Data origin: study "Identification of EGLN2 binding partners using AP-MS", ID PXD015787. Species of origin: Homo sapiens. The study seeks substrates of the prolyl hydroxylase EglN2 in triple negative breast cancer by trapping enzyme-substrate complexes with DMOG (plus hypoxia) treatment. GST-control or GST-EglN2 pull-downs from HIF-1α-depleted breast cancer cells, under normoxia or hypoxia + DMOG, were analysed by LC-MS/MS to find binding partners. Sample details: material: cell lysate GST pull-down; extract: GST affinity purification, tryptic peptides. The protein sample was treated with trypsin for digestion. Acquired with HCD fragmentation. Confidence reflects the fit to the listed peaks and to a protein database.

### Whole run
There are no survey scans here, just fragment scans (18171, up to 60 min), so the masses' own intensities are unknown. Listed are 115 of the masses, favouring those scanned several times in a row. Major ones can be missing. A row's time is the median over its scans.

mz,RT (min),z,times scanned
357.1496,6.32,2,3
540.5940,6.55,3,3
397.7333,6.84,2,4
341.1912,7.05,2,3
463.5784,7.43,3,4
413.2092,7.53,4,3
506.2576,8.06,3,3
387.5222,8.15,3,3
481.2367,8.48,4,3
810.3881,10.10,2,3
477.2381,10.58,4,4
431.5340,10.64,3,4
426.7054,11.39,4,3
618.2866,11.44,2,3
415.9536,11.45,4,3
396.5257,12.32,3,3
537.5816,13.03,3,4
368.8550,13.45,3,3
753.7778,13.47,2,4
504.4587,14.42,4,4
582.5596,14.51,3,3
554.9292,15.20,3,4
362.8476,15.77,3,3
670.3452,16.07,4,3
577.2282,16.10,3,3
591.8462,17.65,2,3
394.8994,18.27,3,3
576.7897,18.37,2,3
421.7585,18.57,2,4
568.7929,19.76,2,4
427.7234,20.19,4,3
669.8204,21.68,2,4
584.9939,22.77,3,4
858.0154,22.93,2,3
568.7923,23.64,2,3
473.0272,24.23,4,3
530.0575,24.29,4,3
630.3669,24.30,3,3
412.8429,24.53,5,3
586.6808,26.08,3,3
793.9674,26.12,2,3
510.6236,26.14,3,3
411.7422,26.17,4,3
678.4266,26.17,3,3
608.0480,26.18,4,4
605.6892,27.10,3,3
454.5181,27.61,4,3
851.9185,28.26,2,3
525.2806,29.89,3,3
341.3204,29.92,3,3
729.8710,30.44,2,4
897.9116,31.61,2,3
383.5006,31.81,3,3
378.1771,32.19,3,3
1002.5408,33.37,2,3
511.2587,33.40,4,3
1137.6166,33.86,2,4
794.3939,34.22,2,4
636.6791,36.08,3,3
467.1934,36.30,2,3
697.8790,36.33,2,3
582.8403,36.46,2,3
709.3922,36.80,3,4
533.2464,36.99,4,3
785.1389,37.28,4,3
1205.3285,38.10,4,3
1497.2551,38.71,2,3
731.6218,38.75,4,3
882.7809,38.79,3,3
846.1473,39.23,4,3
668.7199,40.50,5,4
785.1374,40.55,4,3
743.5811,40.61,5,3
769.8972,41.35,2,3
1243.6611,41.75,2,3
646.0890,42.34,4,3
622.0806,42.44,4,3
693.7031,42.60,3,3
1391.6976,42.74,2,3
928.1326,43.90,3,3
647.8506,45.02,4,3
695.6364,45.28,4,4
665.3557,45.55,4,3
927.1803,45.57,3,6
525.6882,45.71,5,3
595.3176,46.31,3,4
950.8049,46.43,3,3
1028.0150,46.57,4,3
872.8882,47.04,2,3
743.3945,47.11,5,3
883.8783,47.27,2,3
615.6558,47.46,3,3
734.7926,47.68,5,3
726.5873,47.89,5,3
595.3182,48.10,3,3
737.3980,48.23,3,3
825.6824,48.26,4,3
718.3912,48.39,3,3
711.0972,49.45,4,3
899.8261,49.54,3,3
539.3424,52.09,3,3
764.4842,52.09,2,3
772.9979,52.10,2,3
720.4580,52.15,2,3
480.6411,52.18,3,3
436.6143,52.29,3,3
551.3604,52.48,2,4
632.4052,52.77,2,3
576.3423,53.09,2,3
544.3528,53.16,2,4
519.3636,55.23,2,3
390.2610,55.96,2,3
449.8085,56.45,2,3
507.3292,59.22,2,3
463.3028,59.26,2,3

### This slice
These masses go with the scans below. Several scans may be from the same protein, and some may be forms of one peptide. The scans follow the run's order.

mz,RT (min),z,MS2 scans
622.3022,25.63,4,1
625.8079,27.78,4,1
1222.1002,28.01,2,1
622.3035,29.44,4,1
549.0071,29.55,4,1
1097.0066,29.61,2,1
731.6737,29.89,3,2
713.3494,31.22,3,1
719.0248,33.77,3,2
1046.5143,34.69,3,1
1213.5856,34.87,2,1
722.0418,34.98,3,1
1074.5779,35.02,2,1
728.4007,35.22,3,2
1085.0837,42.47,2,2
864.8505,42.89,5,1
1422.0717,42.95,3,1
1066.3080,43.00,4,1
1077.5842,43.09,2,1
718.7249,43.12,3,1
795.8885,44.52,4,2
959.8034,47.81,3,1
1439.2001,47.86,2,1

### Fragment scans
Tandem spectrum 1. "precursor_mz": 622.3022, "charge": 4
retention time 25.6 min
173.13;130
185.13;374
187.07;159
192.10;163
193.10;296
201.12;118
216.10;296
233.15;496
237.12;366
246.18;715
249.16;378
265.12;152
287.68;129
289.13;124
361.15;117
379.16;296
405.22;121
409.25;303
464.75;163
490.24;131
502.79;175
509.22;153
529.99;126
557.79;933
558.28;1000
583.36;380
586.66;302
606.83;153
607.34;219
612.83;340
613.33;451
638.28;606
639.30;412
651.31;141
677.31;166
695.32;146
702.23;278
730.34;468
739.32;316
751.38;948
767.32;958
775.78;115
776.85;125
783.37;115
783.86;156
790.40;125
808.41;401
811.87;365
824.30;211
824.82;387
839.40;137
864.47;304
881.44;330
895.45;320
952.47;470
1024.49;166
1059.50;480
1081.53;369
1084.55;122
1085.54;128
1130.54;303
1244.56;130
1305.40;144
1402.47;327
Sequence: C(+57.02)K(+43.01)YISLIYTNYEAGKDDYVK
Probability correct: 0.35
Competing matches: (+43.01)-C(+57.02)KYISLIYTNYEAGKDDYVK (0.20)
Peaks accounted for, assuming the first:
246.18  y2
409.25  y3
639.30  y5
895.45  y8
1024.49  y9
651.31  y11²⁺
783.37  y13²⁺
695.32  b5
808.41  b6
1084.55  b8
677.31  b5-H2O
790.40  b6-H2O
783.86  y13²⁺ 13C

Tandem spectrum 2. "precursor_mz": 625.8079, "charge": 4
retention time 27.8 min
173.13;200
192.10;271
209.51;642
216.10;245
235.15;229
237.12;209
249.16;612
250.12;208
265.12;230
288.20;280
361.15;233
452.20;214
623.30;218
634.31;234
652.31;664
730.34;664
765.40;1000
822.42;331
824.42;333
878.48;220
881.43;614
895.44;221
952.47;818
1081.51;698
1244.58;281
Sequence: C(+57.02)KYISLIYTNYEAGK(+57.02)DDYVK
Probability correct: 0.30
Competing matches: C(+57.02)KYISLIYTNYEAGKDD(+57.02)YVK (0.20); C(+57.02)KYISLIYTNYEAGKD(+57.02)DYVK (0.20)
Peaks accounted for, assuming the first:
824.42  y6
881.43  y7
952.47  y8
1081.51  y9
1244.58  y10
730.34  y12²⁺
452.20  b3
652.31  b5
765.40  b6
878.48  b7
634.31  b5-H2O
216.10  int(TN)
237.12  int(YT-CO)
265.12  int(YT)

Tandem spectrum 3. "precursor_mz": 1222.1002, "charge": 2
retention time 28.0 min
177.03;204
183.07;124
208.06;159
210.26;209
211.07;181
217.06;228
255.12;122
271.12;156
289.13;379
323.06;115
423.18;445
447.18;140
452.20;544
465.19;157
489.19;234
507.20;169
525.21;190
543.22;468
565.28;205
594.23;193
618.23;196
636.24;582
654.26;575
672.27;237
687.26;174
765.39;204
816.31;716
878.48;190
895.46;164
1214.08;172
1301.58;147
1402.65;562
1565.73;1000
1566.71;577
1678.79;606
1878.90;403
Sequence: C(+57.02)KYISLIYTNYEAGKDDYVK
Probability correct: 0.90
Peaks accounted for:
895.46  y8
1301.58  y11
1402.65  y12
1565.73  y13
1678.79  y14
1878.90  y16
289.13  b2
452.20  b3
565.28  b4
765.39  b6
878.48  b7
271.12  b2-H2O

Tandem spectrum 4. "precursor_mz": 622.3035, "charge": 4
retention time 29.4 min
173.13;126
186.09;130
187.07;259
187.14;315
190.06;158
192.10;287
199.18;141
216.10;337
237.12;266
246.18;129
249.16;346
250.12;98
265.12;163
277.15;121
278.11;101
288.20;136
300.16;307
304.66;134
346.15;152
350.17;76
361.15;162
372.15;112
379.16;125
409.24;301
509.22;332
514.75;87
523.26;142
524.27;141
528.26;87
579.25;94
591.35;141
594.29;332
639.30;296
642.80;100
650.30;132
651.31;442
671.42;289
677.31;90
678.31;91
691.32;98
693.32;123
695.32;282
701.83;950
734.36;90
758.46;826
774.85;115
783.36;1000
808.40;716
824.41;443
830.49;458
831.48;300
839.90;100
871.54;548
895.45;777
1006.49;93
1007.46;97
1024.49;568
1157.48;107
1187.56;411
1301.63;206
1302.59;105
Sequence: C(+57.02)K(+43.01)YISLIYTNYEAGKDDYVK
Probability correct: 0.75
Competing matches: (+43.01)-C(+57.02)KYISLIYTNYEAGKDDYVK (0.10)
Peaks accounted for, assuming the first:
246.18  y2
409.24  y3
524.27  y4
639.30  y5
824.41  y7
895.45  y8
1024.49  y9
1187.56  y10
594.29  y10²⁺
1301.63  y11
651.31  y11²⁺
701.83  y12²⁺
783.36  y13²⁺
839.90  y14²⁺
695.32  b5
808.40  b6
693.32  b17³⁺
1006.49  y9-H2O
1007.46  y9-NH3
642.80  y11-NH3²⁺
774.85  y13-NH3²⁺
677.31  b5-H2O
216.10  int(TN)
237.12  int(YT-CO)
249.16  int(YI-CO)
250.12  int(NY-CO)
265.12  int(YT)
277.15  int(YI)
278.11  int(NY)
361.15  int(YTN-H2O)
379.16  int(YTN)

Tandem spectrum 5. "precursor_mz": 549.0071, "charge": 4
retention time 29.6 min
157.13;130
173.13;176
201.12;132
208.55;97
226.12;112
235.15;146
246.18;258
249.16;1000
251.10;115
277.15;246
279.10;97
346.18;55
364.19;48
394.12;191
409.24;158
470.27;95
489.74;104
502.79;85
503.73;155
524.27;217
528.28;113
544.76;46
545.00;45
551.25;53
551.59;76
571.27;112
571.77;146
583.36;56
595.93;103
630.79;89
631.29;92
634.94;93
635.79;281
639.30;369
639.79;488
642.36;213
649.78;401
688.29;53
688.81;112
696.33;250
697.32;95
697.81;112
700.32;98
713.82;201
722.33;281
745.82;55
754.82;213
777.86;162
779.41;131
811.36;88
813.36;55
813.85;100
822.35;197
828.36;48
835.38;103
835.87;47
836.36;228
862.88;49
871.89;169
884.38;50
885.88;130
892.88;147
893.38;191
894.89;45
Sequence: YISLIYTNYEAGKDDYVK with a calcium ion in place of two protons (+37.947 Da) (unlocalised)
Probability correct: 0.40
Peaks accounted for:
246.18  y2
409.24  y3
524.27  y4
639.30  y5
277.15  b2
364.19  b3
777.86  b13²⁺
835.38  b14²⁺
892.88  b15²⁺
346.18  b3-H2O
884.38  b15-NH3²⁺
249.16  a2
394.12  int(DDY)
893.38  b15²⁺ 13C

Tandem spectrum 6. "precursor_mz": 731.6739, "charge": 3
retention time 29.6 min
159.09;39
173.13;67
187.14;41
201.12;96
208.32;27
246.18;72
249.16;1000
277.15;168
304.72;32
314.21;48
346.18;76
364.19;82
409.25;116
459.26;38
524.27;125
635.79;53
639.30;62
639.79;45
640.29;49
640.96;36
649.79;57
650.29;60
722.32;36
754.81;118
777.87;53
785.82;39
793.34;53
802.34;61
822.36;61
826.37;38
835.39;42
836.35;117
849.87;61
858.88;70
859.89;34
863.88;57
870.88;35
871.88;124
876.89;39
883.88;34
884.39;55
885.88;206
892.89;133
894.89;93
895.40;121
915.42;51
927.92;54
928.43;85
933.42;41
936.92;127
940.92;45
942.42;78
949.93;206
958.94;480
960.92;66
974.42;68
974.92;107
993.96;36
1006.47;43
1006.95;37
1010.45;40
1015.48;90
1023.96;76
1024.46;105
Sequence: YISLIYTNYEAGKDDYVK with a calcium ion in place of two protons (+37.947 Da) (unlocalised)
Probability correct: 0.90
Peaks accounted for:
246.18  y2
409.25  y3
524.27  y4
639.30  y5
802.34  y13²⁺
858.88  y14²⁺
915.42  y15²⁺
958.94  y16²⁺
1015.48  y17²⁺
277.15  b2
364.19  b3
777.87  b13²⁺
835.39  b14²⁺
892.89  b15²⁺
974.42  b16²⁺
1023.96  b17²⁺
793.34  y13-H2O²⁺
849.87  y14-H2O²⁺
949.93  y16-H2O²⁺
1006.47  y17-H2O²⁺
346.18  b3-H2O
459.26  b4-H2O
826.37  b14-H2O²⁺
883.88  b15-H2O²⁺
249.16  a2
173.13  int(IS-CO)
201.12  int(IS)
314.21  int(ISL)
884.39  b15-H2O²⁺ 13C
974.92  b16²⁺ 13C
1024.46  b17²⁺ 13C

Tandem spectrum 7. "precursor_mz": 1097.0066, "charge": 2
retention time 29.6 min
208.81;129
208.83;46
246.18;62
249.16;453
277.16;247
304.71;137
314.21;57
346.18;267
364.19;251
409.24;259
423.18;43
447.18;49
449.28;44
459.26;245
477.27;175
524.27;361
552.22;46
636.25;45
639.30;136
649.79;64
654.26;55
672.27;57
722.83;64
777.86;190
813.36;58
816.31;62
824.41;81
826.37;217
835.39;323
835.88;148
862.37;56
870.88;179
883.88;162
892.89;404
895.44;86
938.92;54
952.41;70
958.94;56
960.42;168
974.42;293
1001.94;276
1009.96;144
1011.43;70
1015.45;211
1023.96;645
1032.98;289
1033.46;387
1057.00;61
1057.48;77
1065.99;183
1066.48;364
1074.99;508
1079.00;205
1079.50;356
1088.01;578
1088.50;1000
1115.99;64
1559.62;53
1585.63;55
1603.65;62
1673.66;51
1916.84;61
The same neutral mass as scan 6, in a different charge state and at about the same time. Recurring here: scan 6's b15²⁺, b16²⁺, b17²⁺, y2, y3, y4, y5 and y16²⁺.
Sequence: YISLIYTNYEAGKDDYVK and a calcium ion in place of two protons (+37.947 Da), position not fixed by the fragments
Probability correct: 0.90
Peaks accounted for:
246.18  y2
409.24  y3
524.27  y4
639.30  y5
824.41  y7
895.44  y8
1603.65  y13
1916.84  y16
958.94  y16²⁺
277.16  b2
364.19  b3
477.27  b4
777.86  b13²⁺
835.39  b14²⁺
892.89  b15²⁺
974.42  b16²⁺
1023.96  b17²⁺
1585.63  y13-H2O
346.18  b3-H2O
459.26  b4-H2O
826.37  b14-H2O²⁺
883.88  b15-H2O²⁺
1015.45  b17-NH3²⁺
249.16  a2
449.28  a4
1088.01  parent-H2O²⁺
1088.50  parent-NH3²⁺
314.21  int(ISL)

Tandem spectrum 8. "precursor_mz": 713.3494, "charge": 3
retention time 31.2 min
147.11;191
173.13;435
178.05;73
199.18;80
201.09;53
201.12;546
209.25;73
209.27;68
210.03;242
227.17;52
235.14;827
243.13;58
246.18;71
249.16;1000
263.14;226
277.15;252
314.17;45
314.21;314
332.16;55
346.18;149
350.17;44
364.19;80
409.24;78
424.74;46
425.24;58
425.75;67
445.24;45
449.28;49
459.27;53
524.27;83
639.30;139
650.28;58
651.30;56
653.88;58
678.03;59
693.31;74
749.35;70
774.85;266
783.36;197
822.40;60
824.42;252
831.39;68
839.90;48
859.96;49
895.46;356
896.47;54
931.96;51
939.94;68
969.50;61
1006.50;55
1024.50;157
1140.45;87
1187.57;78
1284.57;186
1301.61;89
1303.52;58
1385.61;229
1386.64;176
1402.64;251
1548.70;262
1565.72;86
Sequence: no peptide assigned

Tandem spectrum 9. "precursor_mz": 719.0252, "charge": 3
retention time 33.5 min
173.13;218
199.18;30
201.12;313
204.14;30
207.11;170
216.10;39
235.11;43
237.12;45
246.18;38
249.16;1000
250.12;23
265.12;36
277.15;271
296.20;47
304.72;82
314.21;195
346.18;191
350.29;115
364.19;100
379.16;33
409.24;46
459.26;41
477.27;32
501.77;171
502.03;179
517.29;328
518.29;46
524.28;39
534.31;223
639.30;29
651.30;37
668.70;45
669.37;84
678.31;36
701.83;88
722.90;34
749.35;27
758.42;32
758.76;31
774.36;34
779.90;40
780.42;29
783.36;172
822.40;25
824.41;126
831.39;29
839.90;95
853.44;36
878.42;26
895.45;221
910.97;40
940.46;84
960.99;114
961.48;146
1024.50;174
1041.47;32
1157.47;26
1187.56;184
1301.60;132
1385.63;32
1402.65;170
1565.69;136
Against scan 7, this peptide measures about 37.94 Da lighter. Shared peaks include that scan's b3, b4, y2, y3, y4, y5, y7 and y8.
Sequence: YISLIYTNYEAGKDDYVK
Probability correct: 0.99
Peaks accounted for:
246.18  y2
409.24  y3
524.28  y4
639.30  y5
824.41  y7
895.45  y8
1024.50  y9
1187.56  y10
1301.60  y11
651.30  y11²⁺
1402.65  y12
701.83  y12²⁺
783.36  y13²⁺
839.90  y14²⁺
277.15  b2
364.19  b3
477.27  b4
878.42  y8-NH3
1385.63  y12-NH3
774.36  y13-H2O²⁺
831.39  y14-NH3²⁺
346.18  b3-H2O
459.26  b4-H2O
249.16  a2
173.13  int(IS-CO)
201.12  int(IS)
216.10  int(TN)
237.12  int(YT-CO)
265.12  int(YT)
296.20  int(ISL-H2O)
314.21  int(ISL)
379.16  int(YTN)

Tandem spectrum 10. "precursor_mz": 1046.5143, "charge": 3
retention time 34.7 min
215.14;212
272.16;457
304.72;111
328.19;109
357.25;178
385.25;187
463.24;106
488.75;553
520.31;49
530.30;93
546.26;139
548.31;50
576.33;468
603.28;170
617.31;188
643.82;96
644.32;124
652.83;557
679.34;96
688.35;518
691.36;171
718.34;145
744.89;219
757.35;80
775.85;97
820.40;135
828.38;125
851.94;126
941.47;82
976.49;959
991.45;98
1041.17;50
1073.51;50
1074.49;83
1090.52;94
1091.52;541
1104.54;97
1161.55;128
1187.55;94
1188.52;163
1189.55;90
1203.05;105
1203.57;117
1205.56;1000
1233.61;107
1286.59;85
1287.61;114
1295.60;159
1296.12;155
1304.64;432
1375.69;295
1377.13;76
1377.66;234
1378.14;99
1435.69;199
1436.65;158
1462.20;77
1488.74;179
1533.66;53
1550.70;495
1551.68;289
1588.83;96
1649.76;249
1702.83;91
Sequence: TLGLYGKDQQEAALVDMVNDGVEDLRC(+57.02)K
Probability correct: 0.99
Peaks accounted for:
463.24  y3
576.33  y4
691.36  y5
820.40  y6
488.75  y8²⁺
1091.52  y9
546.26  y9²⁺
1205.56  y10
603.28  y10²⁺
1435.69  y12
718.34  y12²⁺
1550.70  y13
775.85  y13²⁺
1649.76  y14
1203.05  y21²⁺
1295.60  y23²⁺
1377.13  y24²⁺
1462.20  y26²⁺
215.14  b2
272.16  b3
385.25  b4
548.31  b5
1233.61  b11
617.31  b11²⁺
1304.64  b12
652.83  b12²⁺
1375.69  b13
688.35  b13²⁺
744.89  b14²⁺
851.94  b16²⁺
1073.51  y9-H2O
1074.49  y9-NH3
1187.55  y10-H2O
1188.52  y10-NH3
1533.66  y13-NH3
530.30  b5-H2O
1287.61  b12-NH3
643.82  b12-H2O²⁺
644.32  b12-NH3²⁺
679.34  b13-H2O²⁺
357.25  a4
520.31  a5
328.19  int(LVD)

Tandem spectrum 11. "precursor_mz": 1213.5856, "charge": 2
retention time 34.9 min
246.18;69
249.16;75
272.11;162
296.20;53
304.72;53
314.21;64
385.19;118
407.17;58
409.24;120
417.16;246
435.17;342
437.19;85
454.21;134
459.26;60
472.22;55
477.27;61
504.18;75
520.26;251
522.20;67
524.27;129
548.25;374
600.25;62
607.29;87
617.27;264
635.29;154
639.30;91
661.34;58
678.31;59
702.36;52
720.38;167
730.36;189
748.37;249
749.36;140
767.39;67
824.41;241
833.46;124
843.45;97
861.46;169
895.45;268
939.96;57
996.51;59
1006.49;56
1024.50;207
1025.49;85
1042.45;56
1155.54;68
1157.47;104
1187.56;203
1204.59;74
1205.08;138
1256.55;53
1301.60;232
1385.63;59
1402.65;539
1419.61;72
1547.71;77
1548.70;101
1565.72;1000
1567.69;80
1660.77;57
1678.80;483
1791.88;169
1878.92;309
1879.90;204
Compared with scan 3, this peptide measures about 17.03 Da lighter. Recurring here: scan 3's y8, y11, y13, y14 and y16. Shifted by that mass: that scan's b2 to 272.11, b3 to 435.17, b4 to 548.25, b6 to 748.37, b7 to 861.46.
Sequence: C(+39.99)KYISLIYTNYEAGKDDYVK
Probability correct: 0.75
Peaks accounted for:
246.18  y2
409.24  y3
524.27  y4
639.30  y5
767.39  y6
824.41  y7
895.45  y8
1187.56  y10
1301.60  y11
1565.72  y13
1678.80  y14
1791.88  y15
1878.92  y16
939.96  y16²⁺
996.51  y17²⁺
272.11  b2
435.17  b3
548.25  b4
635.29  b5
748.37  b6
861.46  b7
1547.71  y13-H2O
1548.70  y13-NH3
417.16  b3-H2O
617.27  b5-H2O
730.36  b6-H2O
843.45  b7-H2O
407.17  a3
520.26  a4
607.29  a5
720.38  a6
833.46  a7
1204.59  parent-H2O²⁺
1205.08  parent-NH3²⁺
296.20  int(ISL-H2O)
314.21  int(ISL)
477.27  int(YISL)

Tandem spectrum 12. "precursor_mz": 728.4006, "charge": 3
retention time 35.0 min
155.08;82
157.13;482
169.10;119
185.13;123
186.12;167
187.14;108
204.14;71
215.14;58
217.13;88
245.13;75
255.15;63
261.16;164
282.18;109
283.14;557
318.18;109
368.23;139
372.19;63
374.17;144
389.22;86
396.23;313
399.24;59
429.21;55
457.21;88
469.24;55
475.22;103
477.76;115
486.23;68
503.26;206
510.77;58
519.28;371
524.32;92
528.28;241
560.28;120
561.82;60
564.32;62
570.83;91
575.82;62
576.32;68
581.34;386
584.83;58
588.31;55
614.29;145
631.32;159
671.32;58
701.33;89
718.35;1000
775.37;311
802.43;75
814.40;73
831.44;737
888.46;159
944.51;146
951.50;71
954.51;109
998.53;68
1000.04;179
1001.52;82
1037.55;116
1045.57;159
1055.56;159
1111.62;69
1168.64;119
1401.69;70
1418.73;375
Sequence: ALPGQLK(+57.02)PFETLLSQNQGGK
Probability correct: 0.70
Peaks accounted for:
204.14  y2
261.16  y3
389.22  y4
503.26  y5
631.32  y6
718.35  y7
831.44  y8
944.51  y9
1045.57  y10
1418.73  y13
802.43  y14²⁺
951.50  y17²⁺
1000.04  y18²⁺
185.13  b2
282.18  b3
186.12  y2-H2O
372.19  y4-NH3
486.23  y5-NH3
614.29  y6-NH3
701.33  y7-NH3
814.40  y8-NH3
157.13  a2
155.08  int(PG)
187.14  int(TL-CO)
215.14  int(TL)
217.13  int(PF-CO)
245.13  int(PF)
283.14  int(PGQ)
374.17  int(PFE)
396.23  int(LPGQ)
475.22  int(PFET)
524.32  int(QLK(+57.02)P)
581.34  int(PGQLK(+57.02))
588.31  int(PFETL)

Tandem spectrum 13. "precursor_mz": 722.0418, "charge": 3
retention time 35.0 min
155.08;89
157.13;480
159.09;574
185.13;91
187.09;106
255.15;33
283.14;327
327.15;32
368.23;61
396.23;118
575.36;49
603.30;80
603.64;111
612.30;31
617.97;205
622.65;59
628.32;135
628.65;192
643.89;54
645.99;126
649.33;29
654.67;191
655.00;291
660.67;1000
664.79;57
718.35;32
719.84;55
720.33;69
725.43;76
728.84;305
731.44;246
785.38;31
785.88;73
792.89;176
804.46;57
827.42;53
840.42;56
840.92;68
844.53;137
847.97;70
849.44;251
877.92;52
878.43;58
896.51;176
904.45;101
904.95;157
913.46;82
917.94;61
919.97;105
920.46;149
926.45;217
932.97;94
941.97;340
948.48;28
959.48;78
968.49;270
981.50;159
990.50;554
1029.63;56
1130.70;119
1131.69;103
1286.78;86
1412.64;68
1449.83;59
Sequence: ALPGQLKPFETLLSQNQGGK and a calcium ion in place of two protons (+37.947 Da), position not fixed by the fragments
Probability correct: 0.40
Peaks accounted for:
718.35  y7
728.84  y13²⁺
792.89  y14²⁺
849.44  y15²⁺
913.46  y16²⁺
941.97  y17²⁺
628.32  y17³⁺
990.50  y18²⁺
660.67  y18³⁺
185.13  b2
719.84  y13-H2O²⁺
720.33  y13-NH3²⁺
840.42  y15-H2O²⁺
840.92  y15-NH3²⁺
904.95  y16-NH3²⁺
932.97  y17-H2O²⁺
981.50  y18-H2O²⁺
157.13  a2
283.14  int(PGQ)
396.23  int(LPGQ)
628.65  y17³⁺ 13C

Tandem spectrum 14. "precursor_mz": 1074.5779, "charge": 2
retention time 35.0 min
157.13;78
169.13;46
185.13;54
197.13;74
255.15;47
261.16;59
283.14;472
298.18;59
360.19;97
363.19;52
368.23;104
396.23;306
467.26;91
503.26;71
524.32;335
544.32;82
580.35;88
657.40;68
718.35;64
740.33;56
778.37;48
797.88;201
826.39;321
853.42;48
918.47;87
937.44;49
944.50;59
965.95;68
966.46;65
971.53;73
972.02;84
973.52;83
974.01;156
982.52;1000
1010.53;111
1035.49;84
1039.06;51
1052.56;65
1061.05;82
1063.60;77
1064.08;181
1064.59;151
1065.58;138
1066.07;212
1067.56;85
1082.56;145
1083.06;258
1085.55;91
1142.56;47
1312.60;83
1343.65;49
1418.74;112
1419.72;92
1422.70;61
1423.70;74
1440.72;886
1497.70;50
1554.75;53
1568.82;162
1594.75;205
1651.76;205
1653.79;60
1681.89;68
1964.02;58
Sequence: unidentified

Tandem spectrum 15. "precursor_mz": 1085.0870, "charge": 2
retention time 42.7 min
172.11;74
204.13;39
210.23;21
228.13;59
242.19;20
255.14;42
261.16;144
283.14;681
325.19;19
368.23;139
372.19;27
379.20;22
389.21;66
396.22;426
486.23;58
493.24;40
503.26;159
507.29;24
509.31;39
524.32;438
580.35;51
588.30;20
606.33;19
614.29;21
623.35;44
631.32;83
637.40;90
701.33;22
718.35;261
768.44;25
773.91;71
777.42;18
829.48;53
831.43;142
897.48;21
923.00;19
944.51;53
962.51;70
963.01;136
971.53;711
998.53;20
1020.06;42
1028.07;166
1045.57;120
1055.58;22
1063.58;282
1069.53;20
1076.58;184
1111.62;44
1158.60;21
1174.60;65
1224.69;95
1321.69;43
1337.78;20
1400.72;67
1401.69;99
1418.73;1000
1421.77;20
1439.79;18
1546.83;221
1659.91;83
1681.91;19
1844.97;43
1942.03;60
Sequence: (+43.01)-ALPGQLKPFETLLSQNQGGK
Probability correct: 0.90
Peaks accounted for:
204.13  y2
261.16  y3
389.21  y4
503.26  y5
631.32  y6
718.35  y7
831.43  y8
944.51  y9
1045.57  y10
1174.60  y11
1321.69  y12
1418.73  y13
1546.83  y14
773.91  y14²⁺
1659.91  y15
923.00  y17²⁺
1942.03  y18
971.53  y18²⁺
1028.07  y19²⁺
228.13  b2
325.19  b3
623.35  b6
372.19  y4-NH3
486.23  y5-NH3
614.29  y6-NH3
1400.72  y13-H2O
1401.69  y13-NH3
962.51  y18-H2O²⁺
963.01  y18-NH3²⁺
493.24  b5-NH3
606.33  b6-NH3
1076.58  parent-NH3²⁺
242.19  int(LK)
283.14  int(PGQ)
396.22  int(LPGQ)
524.32  int(PGQLK)
588.30  int(PFETL)

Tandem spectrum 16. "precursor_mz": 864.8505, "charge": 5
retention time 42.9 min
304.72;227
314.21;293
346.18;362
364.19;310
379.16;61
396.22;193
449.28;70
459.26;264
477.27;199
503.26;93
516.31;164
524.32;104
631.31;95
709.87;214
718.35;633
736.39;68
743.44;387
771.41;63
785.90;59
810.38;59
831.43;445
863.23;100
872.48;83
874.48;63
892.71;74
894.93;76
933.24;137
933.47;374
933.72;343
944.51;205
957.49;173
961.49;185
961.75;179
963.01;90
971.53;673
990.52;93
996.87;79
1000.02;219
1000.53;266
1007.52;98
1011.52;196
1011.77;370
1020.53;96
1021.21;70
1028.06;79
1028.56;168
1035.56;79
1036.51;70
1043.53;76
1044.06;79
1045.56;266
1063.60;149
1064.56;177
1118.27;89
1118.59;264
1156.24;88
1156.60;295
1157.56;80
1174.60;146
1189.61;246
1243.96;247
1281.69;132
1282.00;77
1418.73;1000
Sequence: YISLIYTNYEAGK(+58.01)DDYVKALPGQLKPFETLLSQNQGGK
Probability correct: 0.20
Competing matches: YISLIYTNYEAGKDDYVK(+58.01)ALPGQLKPFETLLSQNQGGK (0.15)
Peaks accounted for, assuming the first:
503.26  y5
631.31  y6
718.35  y7
831.43  y8
944.51  y9
1045.56  y10
1174.60  y11
1418.73  y13
709.87  y13²⁺
971.53  y18²⁺
1028.06  y19²⁺
1063.60  y20²⁺
1156.24  y31³⁺
1282.00  y34³⁺
364.19  b3
477.27  b4
1000.53  b26³⁺
1156.60  y11-H2O
1157.56  y11-NH3
963.01  y18-NH3²⁺
346.18  b3-H2O
459.26  b4-H2O
449.28  a4
314.21  int(ISL)
379.16  int(YTN)
396.22  int(LPGQ)
524.32  int(PGQLK)
1028.56  y19²⁺ 13C

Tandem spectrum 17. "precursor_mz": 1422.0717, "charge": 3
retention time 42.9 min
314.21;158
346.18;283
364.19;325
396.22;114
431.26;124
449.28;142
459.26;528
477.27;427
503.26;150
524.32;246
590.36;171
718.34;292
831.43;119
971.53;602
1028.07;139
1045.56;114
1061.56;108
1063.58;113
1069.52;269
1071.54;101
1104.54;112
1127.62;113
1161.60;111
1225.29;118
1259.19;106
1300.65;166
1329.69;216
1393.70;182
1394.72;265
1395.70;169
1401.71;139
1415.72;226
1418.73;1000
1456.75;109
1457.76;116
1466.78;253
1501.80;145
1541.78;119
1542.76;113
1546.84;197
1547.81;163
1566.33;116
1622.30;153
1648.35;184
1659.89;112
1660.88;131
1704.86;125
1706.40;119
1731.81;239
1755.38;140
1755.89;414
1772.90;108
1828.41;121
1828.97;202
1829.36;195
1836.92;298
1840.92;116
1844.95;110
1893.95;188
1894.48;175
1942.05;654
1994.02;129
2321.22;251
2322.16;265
Sequence: YISLIYTN(+0.98)YEAGKDDYVKALPGQLKPFETLLSQNQGGK as its M+1 isotope
Probability correct: 0.75
Competing matches: YISLIYTNYEAGKDDYVKALPGQLKPFETLLSQNQGGK as its M+2 isotope (0.15)
Peaks accounted for, assuming the first:
503.26  y5
718.34  y7
831.43  y8
1045.56  y10
1418.73  y13
1546.84  y14
1659.89  y15
1844.95  y17
1942.05  y18
971.53  y18²⁺
1028.07  y19²⁺
1063.58  y20²⁺
1127.62  y21²⁺
1501.80  y28²⁺
1566.33  y29²⁺
1755.89  y32²⁺
1893.95  y34²⁺
1994.02  y36²⁺
1329.69  y36³⁺
364.19  b3
477.27  b4
590.36  b5
1069.52  b18²⁺
2322.16  b20
1161.60  b20²⁺
1401.71  y13-NH3
1457.76  y27-NH3²⁺
1828.41  y33-H2O²⁺
346.18  b3-H2O
459.26  b4-H2O
449.28  a4
1415.72  parent-H2O³⁺
314.21  int(ISL)
396.22  int(LPGQ)
524.32  int(PGQLK)

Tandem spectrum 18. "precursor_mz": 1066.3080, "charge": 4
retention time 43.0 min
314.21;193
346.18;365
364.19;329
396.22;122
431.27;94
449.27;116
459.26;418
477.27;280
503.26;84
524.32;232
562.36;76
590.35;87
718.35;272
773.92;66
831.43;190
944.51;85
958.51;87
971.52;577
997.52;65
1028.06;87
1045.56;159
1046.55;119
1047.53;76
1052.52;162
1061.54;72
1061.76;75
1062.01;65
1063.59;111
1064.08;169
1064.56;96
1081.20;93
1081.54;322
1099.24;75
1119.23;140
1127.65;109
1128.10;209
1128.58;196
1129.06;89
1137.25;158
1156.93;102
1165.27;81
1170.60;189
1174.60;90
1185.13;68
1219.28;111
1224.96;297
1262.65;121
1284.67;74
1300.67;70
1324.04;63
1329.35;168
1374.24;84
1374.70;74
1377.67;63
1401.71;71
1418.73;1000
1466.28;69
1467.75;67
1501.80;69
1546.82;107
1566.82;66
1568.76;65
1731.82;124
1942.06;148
Compared with scan 15, the neutral mass is about 2093.04 Da heavier. The peaks in common include scan 15's y10, y11, y13, y14, y14²⁺, y18, y18²⁺ and y19²⁺.
Sequence: YISLIYTNYEAGKDDYVKALPGQLKPFETLLSQNQGGK
Probability correct: 0.99
Peaks accounted for:
503.26  y5
718.35  y7
831.43  y8
944.51  y9
1045.56  y10
1174.60  y11
1418.73  y13
1546.82  y14
773.92  y14²⁺
1942.06  y18
971.52  y18²⁺
1028.06  y19²⁺
1063.59  y20²⁺
1466.28  y27²⁺
1501.80  y28²⁺
1170.60  y32³⁺
1224.96  y33³⁺
1262.65  y34³⁺
1329.35  y36³⁺
364.19  b3
477.27  b4
590.35  b5
1401.71  y13-NH3
346.18  b3-H2O
459.26  b4-H2O
449.27  a4
562.36  a5
314.21  int(ISL)
396.22  int(LPGQ)
524.32  int(PGQLK)

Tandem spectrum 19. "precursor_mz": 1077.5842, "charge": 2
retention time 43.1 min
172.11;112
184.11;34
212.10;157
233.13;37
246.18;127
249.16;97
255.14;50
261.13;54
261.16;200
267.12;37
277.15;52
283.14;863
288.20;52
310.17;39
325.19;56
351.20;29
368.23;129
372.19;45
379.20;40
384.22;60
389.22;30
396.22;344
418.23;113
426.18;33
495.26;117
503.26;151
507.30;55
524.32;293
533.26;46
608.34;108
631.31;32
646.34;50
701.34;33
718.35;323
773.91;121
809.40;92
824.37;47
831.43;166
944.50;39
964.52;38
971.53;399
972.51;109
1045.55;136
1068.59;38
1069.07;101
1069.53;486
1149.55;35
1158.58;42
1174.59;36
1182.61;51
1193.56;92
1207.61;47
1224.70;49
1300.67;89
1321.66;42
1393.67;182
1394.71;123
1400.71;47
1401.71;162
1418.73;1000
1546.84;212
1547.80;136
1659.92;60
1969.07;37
Against scan 15, this peptide measures about 15.01 Da lighter. The peaks in common include scan 15's y10, y11, y12, y13, y14, y14²⁺, y15 and y18²⁺. Moved by the same mass: scan 15's b3 to 310.17, b6 to 608.34.
Sequence: (+27.99)-ALPGQLKPFETLLSQNQGGK
Probability correct: 0.90
Peaks accounted for:
261.16  y3
389.22  y4
503.26  y5
631.31  y6
718.35  y7
831.43  y8
944.50  y9
1045.55  y10
1174.59  y11
1321.66  y12
1418.73  y13
1546.84  y14
773.91  y14²⁺
1659.92  y15
971.53  y18²⁺
310.17  b3
495.26  b5
608.34  b6
372.19  y4-NH3
1400.71  y13-H2O
1401.71  y13-NH3
701.34  y13-NH3²⁺
1068.59  parent-H2O²⁺
1069.07  parent-NH3²⁺
283.14  int(PGQ)
396.22  int(LPGQ)
524.32  int(PGQLK)

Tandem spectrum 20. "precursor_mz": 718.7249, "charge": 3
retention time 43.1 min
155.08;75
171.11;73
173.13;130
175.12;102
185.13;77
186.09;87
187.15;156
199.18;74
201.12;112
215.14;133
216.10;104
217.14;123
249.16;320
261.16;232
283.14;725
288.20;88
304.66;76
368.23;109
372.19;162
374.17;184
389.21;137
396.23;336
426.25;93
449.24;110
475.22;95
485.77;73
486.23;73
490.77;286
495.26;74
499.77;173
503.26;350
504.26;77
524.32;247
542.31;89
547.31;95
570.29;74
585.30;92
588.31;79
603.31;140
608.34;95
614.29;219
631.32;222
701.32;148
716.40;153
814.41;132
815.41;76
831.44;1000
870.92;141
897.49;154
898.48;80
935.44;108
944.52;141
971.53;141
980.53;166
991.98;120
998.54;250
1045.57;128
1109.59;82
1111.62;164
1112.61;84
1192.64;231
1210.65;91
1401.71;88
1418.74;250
The same neutral mass as scan 19, at another charge and at about the same time. Recurring here: that scan's y4, y5, y6, y8, y9, y10, y13 and y18²⁺.
Sequence: (+27.99)-ALPGQLKPFETLLSQNQGGK
Probability correct: 0.85
Peaks accounted for:
261.16  y3
389.21  y4
503.26  y5
631.32  y6
831.44  y8
944.52  y9
1045.57  y10
1418.74  y13
971.53  y18²⁺
495.26  b5
608.34  b6
1109.59  b10
1210.65  b11
372.19  y4-NH3
486.23  y5-NH3
614.29  y6-NH3
701.32  y7-NH3
814.41  y8-NH3
1401.71  y13-NH3
1192.64  b11-H2O
185.13  a2
283.14  int(PGQ)
374.17  int(PFE)
396.23  int(LPGQ)
475.22  int(PFET)
524.32  int(PGQLK)
588.31  int(PFETL)

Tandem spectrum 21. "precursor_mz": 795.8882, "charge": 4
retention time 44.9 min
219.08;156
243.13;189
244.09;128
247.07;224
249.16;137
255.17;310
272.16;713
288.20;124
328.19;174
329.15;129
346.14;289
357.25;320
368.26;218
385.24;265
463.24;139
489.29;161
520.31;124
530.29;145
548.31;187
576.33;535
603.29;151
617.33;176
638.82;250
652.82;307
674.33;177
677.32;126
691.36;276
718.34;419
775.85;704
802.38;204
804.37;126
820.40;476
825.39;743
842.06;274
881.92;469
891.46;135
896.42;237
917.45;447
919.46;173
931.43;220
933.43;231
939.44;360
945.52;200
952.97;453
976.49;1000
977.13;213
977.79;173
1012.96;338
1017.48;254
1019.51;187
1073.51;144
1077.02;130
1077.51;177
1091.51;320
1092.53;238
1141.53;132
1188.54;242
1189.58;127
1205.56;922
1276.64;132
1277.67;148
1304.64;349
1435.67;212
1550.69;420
Against scan 10, the neutral mass is about 43.00 Da heavier. Shared peaks include that scan's y6, y9, y10, y10²⁺, y12, y12²⁺, y13 and y13²⁺. Shifted by that mass, divided by the ion's charge: scan 10's b11²⁺ to 638.82, b12²⁺ to 674.33.
Sequence: TLGLYGK(+43.01)DQQEAALVDMVNDGVEDLRC(+57.02)K
Probability correct: 0.85
Peaks accounted for:
463.24  y3
576.33  y4
691.36  y5
820.40  y6
919.46  y7
976.49  y8
1091.51  y9
1205.56  y10
603.29  y10²⁺
1304.64  y11
652.82  y11²⁺
1435.67  y12
718.34  y12²⁺
1550.69  y13
775.85  y13²⁺
825.39  y14²⁺
881.92  y15²⁺
917.45  y16²⁺
952.97  y17²⁺
1017.48  y18²⁺
802.38  y21³⁺
272.16  b3
385.24  b4
548.31  b5
891.46  b8
1019.51  b9
638.82  b11²⁺
674.33  b12²⁺
1073.51  y9-H2O
1188.54  y10-NH3
530.29  b5-H2O
357.25  a4
520.31  a5
219.08  int(DM-CO)
244.09  int(DQ)
247.07  int(DM)
328.19  int(LVD)
329.15  int(QEA)
346.14  int(VDM)

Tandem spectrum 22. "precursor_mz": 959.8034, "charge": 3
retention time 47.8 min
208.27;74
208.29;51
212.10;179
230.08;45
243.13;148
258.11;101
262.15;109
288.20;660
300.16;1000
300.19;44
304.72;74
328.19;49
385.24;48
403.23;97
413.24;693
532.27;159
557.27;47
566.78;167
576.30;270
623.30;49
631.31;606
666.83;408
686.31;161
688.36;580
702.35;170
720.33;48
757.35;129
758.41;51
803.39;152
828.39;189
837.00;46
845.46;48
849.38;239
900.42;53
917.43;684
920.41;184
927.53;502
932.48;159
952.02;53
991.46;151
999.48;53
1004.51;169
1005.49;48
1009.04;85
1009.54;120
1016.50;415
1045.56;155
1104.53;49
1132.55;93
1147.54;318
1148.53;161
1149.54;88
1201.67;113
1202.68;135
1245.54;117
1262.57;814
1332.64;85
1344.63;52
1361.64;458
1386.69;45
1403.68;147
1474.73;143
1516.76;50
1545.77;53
Sequence: (+27.99)-TLGLYGKDQQEAALVDMVNDGVEDLR
Probability correct: 0.90
Peaks accounted for:
288.20  y2
403.23  y3
532.27  y4
688.36  y6
803.39  y7
917.43  y8
1016.50  y9
1147.54  y10
1262.57  y11
1361.64  y12
1474.73  y13
1545.77  y14
243.13  b2
300.16  b3
413.24  b4
576.30  b5
1004.51  b9
566.78  b10²⁺
631.31  b11²⁺
1332.64  b12
666.83  b12²⁺
1403.68  b13
702.35  b13²⁺
1516.76  b14
900.42  y8-NH3
999.48  y9-NH3
1245.54  y11-NH3
1344.63  y12-NH3
385.24  a4
230.08  int(ND)
258.11  int(QE)
328.19  int(LVD)

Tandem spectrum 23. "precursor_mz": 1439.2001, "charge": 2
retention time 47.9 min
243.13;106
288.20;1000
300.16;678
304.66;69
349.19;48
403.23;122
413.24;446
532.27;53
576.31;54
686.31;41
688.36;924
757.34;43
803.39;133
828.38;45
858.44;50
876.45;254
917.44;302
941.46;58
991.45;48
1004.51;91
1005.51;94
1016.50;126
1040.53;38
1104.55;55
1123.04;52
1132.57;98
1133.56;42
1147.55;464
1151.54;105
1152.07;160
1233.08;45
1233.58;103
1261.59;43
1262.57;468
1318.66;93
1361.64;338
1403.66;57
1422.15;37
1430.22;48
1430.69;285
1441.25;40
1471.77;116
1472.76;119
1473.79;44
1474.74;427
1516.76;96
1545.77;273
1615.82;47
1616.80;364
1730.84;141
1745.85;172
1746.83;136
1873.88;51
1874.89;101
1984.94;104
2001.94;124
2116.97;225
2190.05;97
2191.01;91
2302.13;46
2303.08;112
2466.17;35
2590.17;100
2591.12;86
The same neutral mass as scan 22, in a different charge state and at about the same time. The peaks in common include scan 22's y7, y8, y9, y10, y11, y12, y13 and y14.
Sequence: (+27.99)-TLGLYGKDQQEAALVDMVNDGVEDLR
Probability correct: 0.90
Peaks accounted for:
288.20  y2
403.23  y3
532.27  y4
688.36  y6
803.39  y7
917.44  y8
1016.50  y9
1147.55  y10
1262.57  y11
1361.64  y12
1474.74  y13
1545.77  y14
1616.80  y15
1745.85  y16
1873.88  y17
2001.94  y18
2116.97  y19
1123.04  y20²⁺
2302.13  y21
1151.54  y21²⁺
1233.08  y22²⁺
243.13  b2
300.16  b3
413.24  b4
576.31  b5
876.45  b8
1004.51  b9
1132.57  b10
1261.59  b11
1403.66  b13
1516.76  b14
1615.82  b15
1730.84  b16
2190.05  b20
2590.17  b24
1984.94  y18-NH3
858.44  b8-H2O
1430.69  parent-NH3²⁺
349.19  int(YGK)
1005.51  b9 13C
1233.58  y22²⁺ 13C
1874.89  y17 13C

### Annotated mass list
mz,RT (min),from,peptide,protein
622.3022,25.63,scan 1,C(+57.02)K(+43.01)YISLIYTNYEAGKDDYVK (only a guess),"GSTP1, if the peptide is right"
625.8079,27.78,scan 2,C(+57.02)KYISLIYTNYEAGK(+57.02)DDYVK (only a guess),"GSTP1, if the peptide is right"
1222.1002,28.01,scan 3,C(+57.02)KYISLIYTNYEAGKDDYVK,GSTP1
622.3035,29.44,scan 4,C(+57.02)K(+43.01)YISLIYTNYEAGKDDYVK (site uncertain),GSTP1
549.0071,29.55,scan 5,YISLIYTNYEAGKDDYVK + a calcium ion in place of two protons (+37.947 Da) (site open) (only a guess),"GSTP1, if the peptide is right"
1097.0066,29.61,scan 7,YISLIYTNYEAGKDDYVK + a calcium ion in place of two protons (+37.947 Da) (site open),GSTP1
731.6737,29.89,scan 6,"YISLIYTNYEAGKDDYVK plus a calcium ion in place of two protons (+37.947 Da), site not determined",GSTP1
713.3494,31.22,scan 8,unknown,-
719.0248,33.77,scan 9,YISLIYTNYEAGKDDYVK,GSTP1
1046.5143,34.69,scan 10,TLGLYGKDQQEAALVDMVNDGVEDLRC(+57.02)K,GSTP1
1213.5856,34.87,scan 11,C(+39.99)KYISLIYTNYEAGKDDYVK (uncertain),"GSTP1, if the peptide is right"
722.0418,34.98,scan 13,"ALPGQLKPFETLLSQNQGGK, carrying a calcium ion in place of two protons (+37.947 Da) at an undetermined site (only a guess)","GSTP1, if the peptide is right"
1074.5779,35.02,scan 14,unknown,-
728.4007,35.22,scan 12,ALPGQLK(+57.02)PFETLLSQNQGGK (uncertain),"GSTP1, if the peptide is right"
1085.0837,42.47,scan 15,(+43.01)-ALPGQLKPFETLLSQNQGGK,GSTP1
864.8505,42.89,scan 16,YISLIYTNYEAGK(+58.01)DDYVKALPGQLKPFETLLSQNQGGK (only a guess),"GSTP1, if the peptide is right"
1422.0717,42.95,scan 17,YISLIYTN(+0.98)YEAGKDDYVKALPGQLKPFETLLSQNQGGK as its M+1 isotope (uncertain),GSTP1
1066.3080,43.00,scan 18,YISLIYTNYEAGKDDYVKALPGQLKPFETLLSQNQGGK,GSTP1
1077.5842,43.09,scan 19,(+27.99)-ALPGQLKPFETLLSQNQGGK,GSTP1
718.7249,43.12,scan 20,(+27.99)-ALPGQLKPFETLLSQNQGGK,GSTP1
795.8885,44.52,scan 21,TLGLYGK(+43.01)DQQEAALVDMVNDGVEDLRC(+57.02)K,GSTP1
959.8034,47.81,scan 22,(+27.99)-TLGLYGKDQQEAALVDMVNDGVEDLR,GSTP1
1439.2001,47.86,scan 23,(+27.99)-TLGLYGKDQQEAALVDMVNDGVEDLR,GSTP1

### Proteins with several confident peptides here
- Scans 3, 4, 6, 7, 9, 10, 15, 17, 18, 19, 20, 21, 22 and 23: 6 peptides of Glutathione S-transferase P (GSTP1, P09211). These scans cover residues 76-141 of its 210 residues. Scans 1, 2, 5, 11, 12, 13 and 16 may belong here too.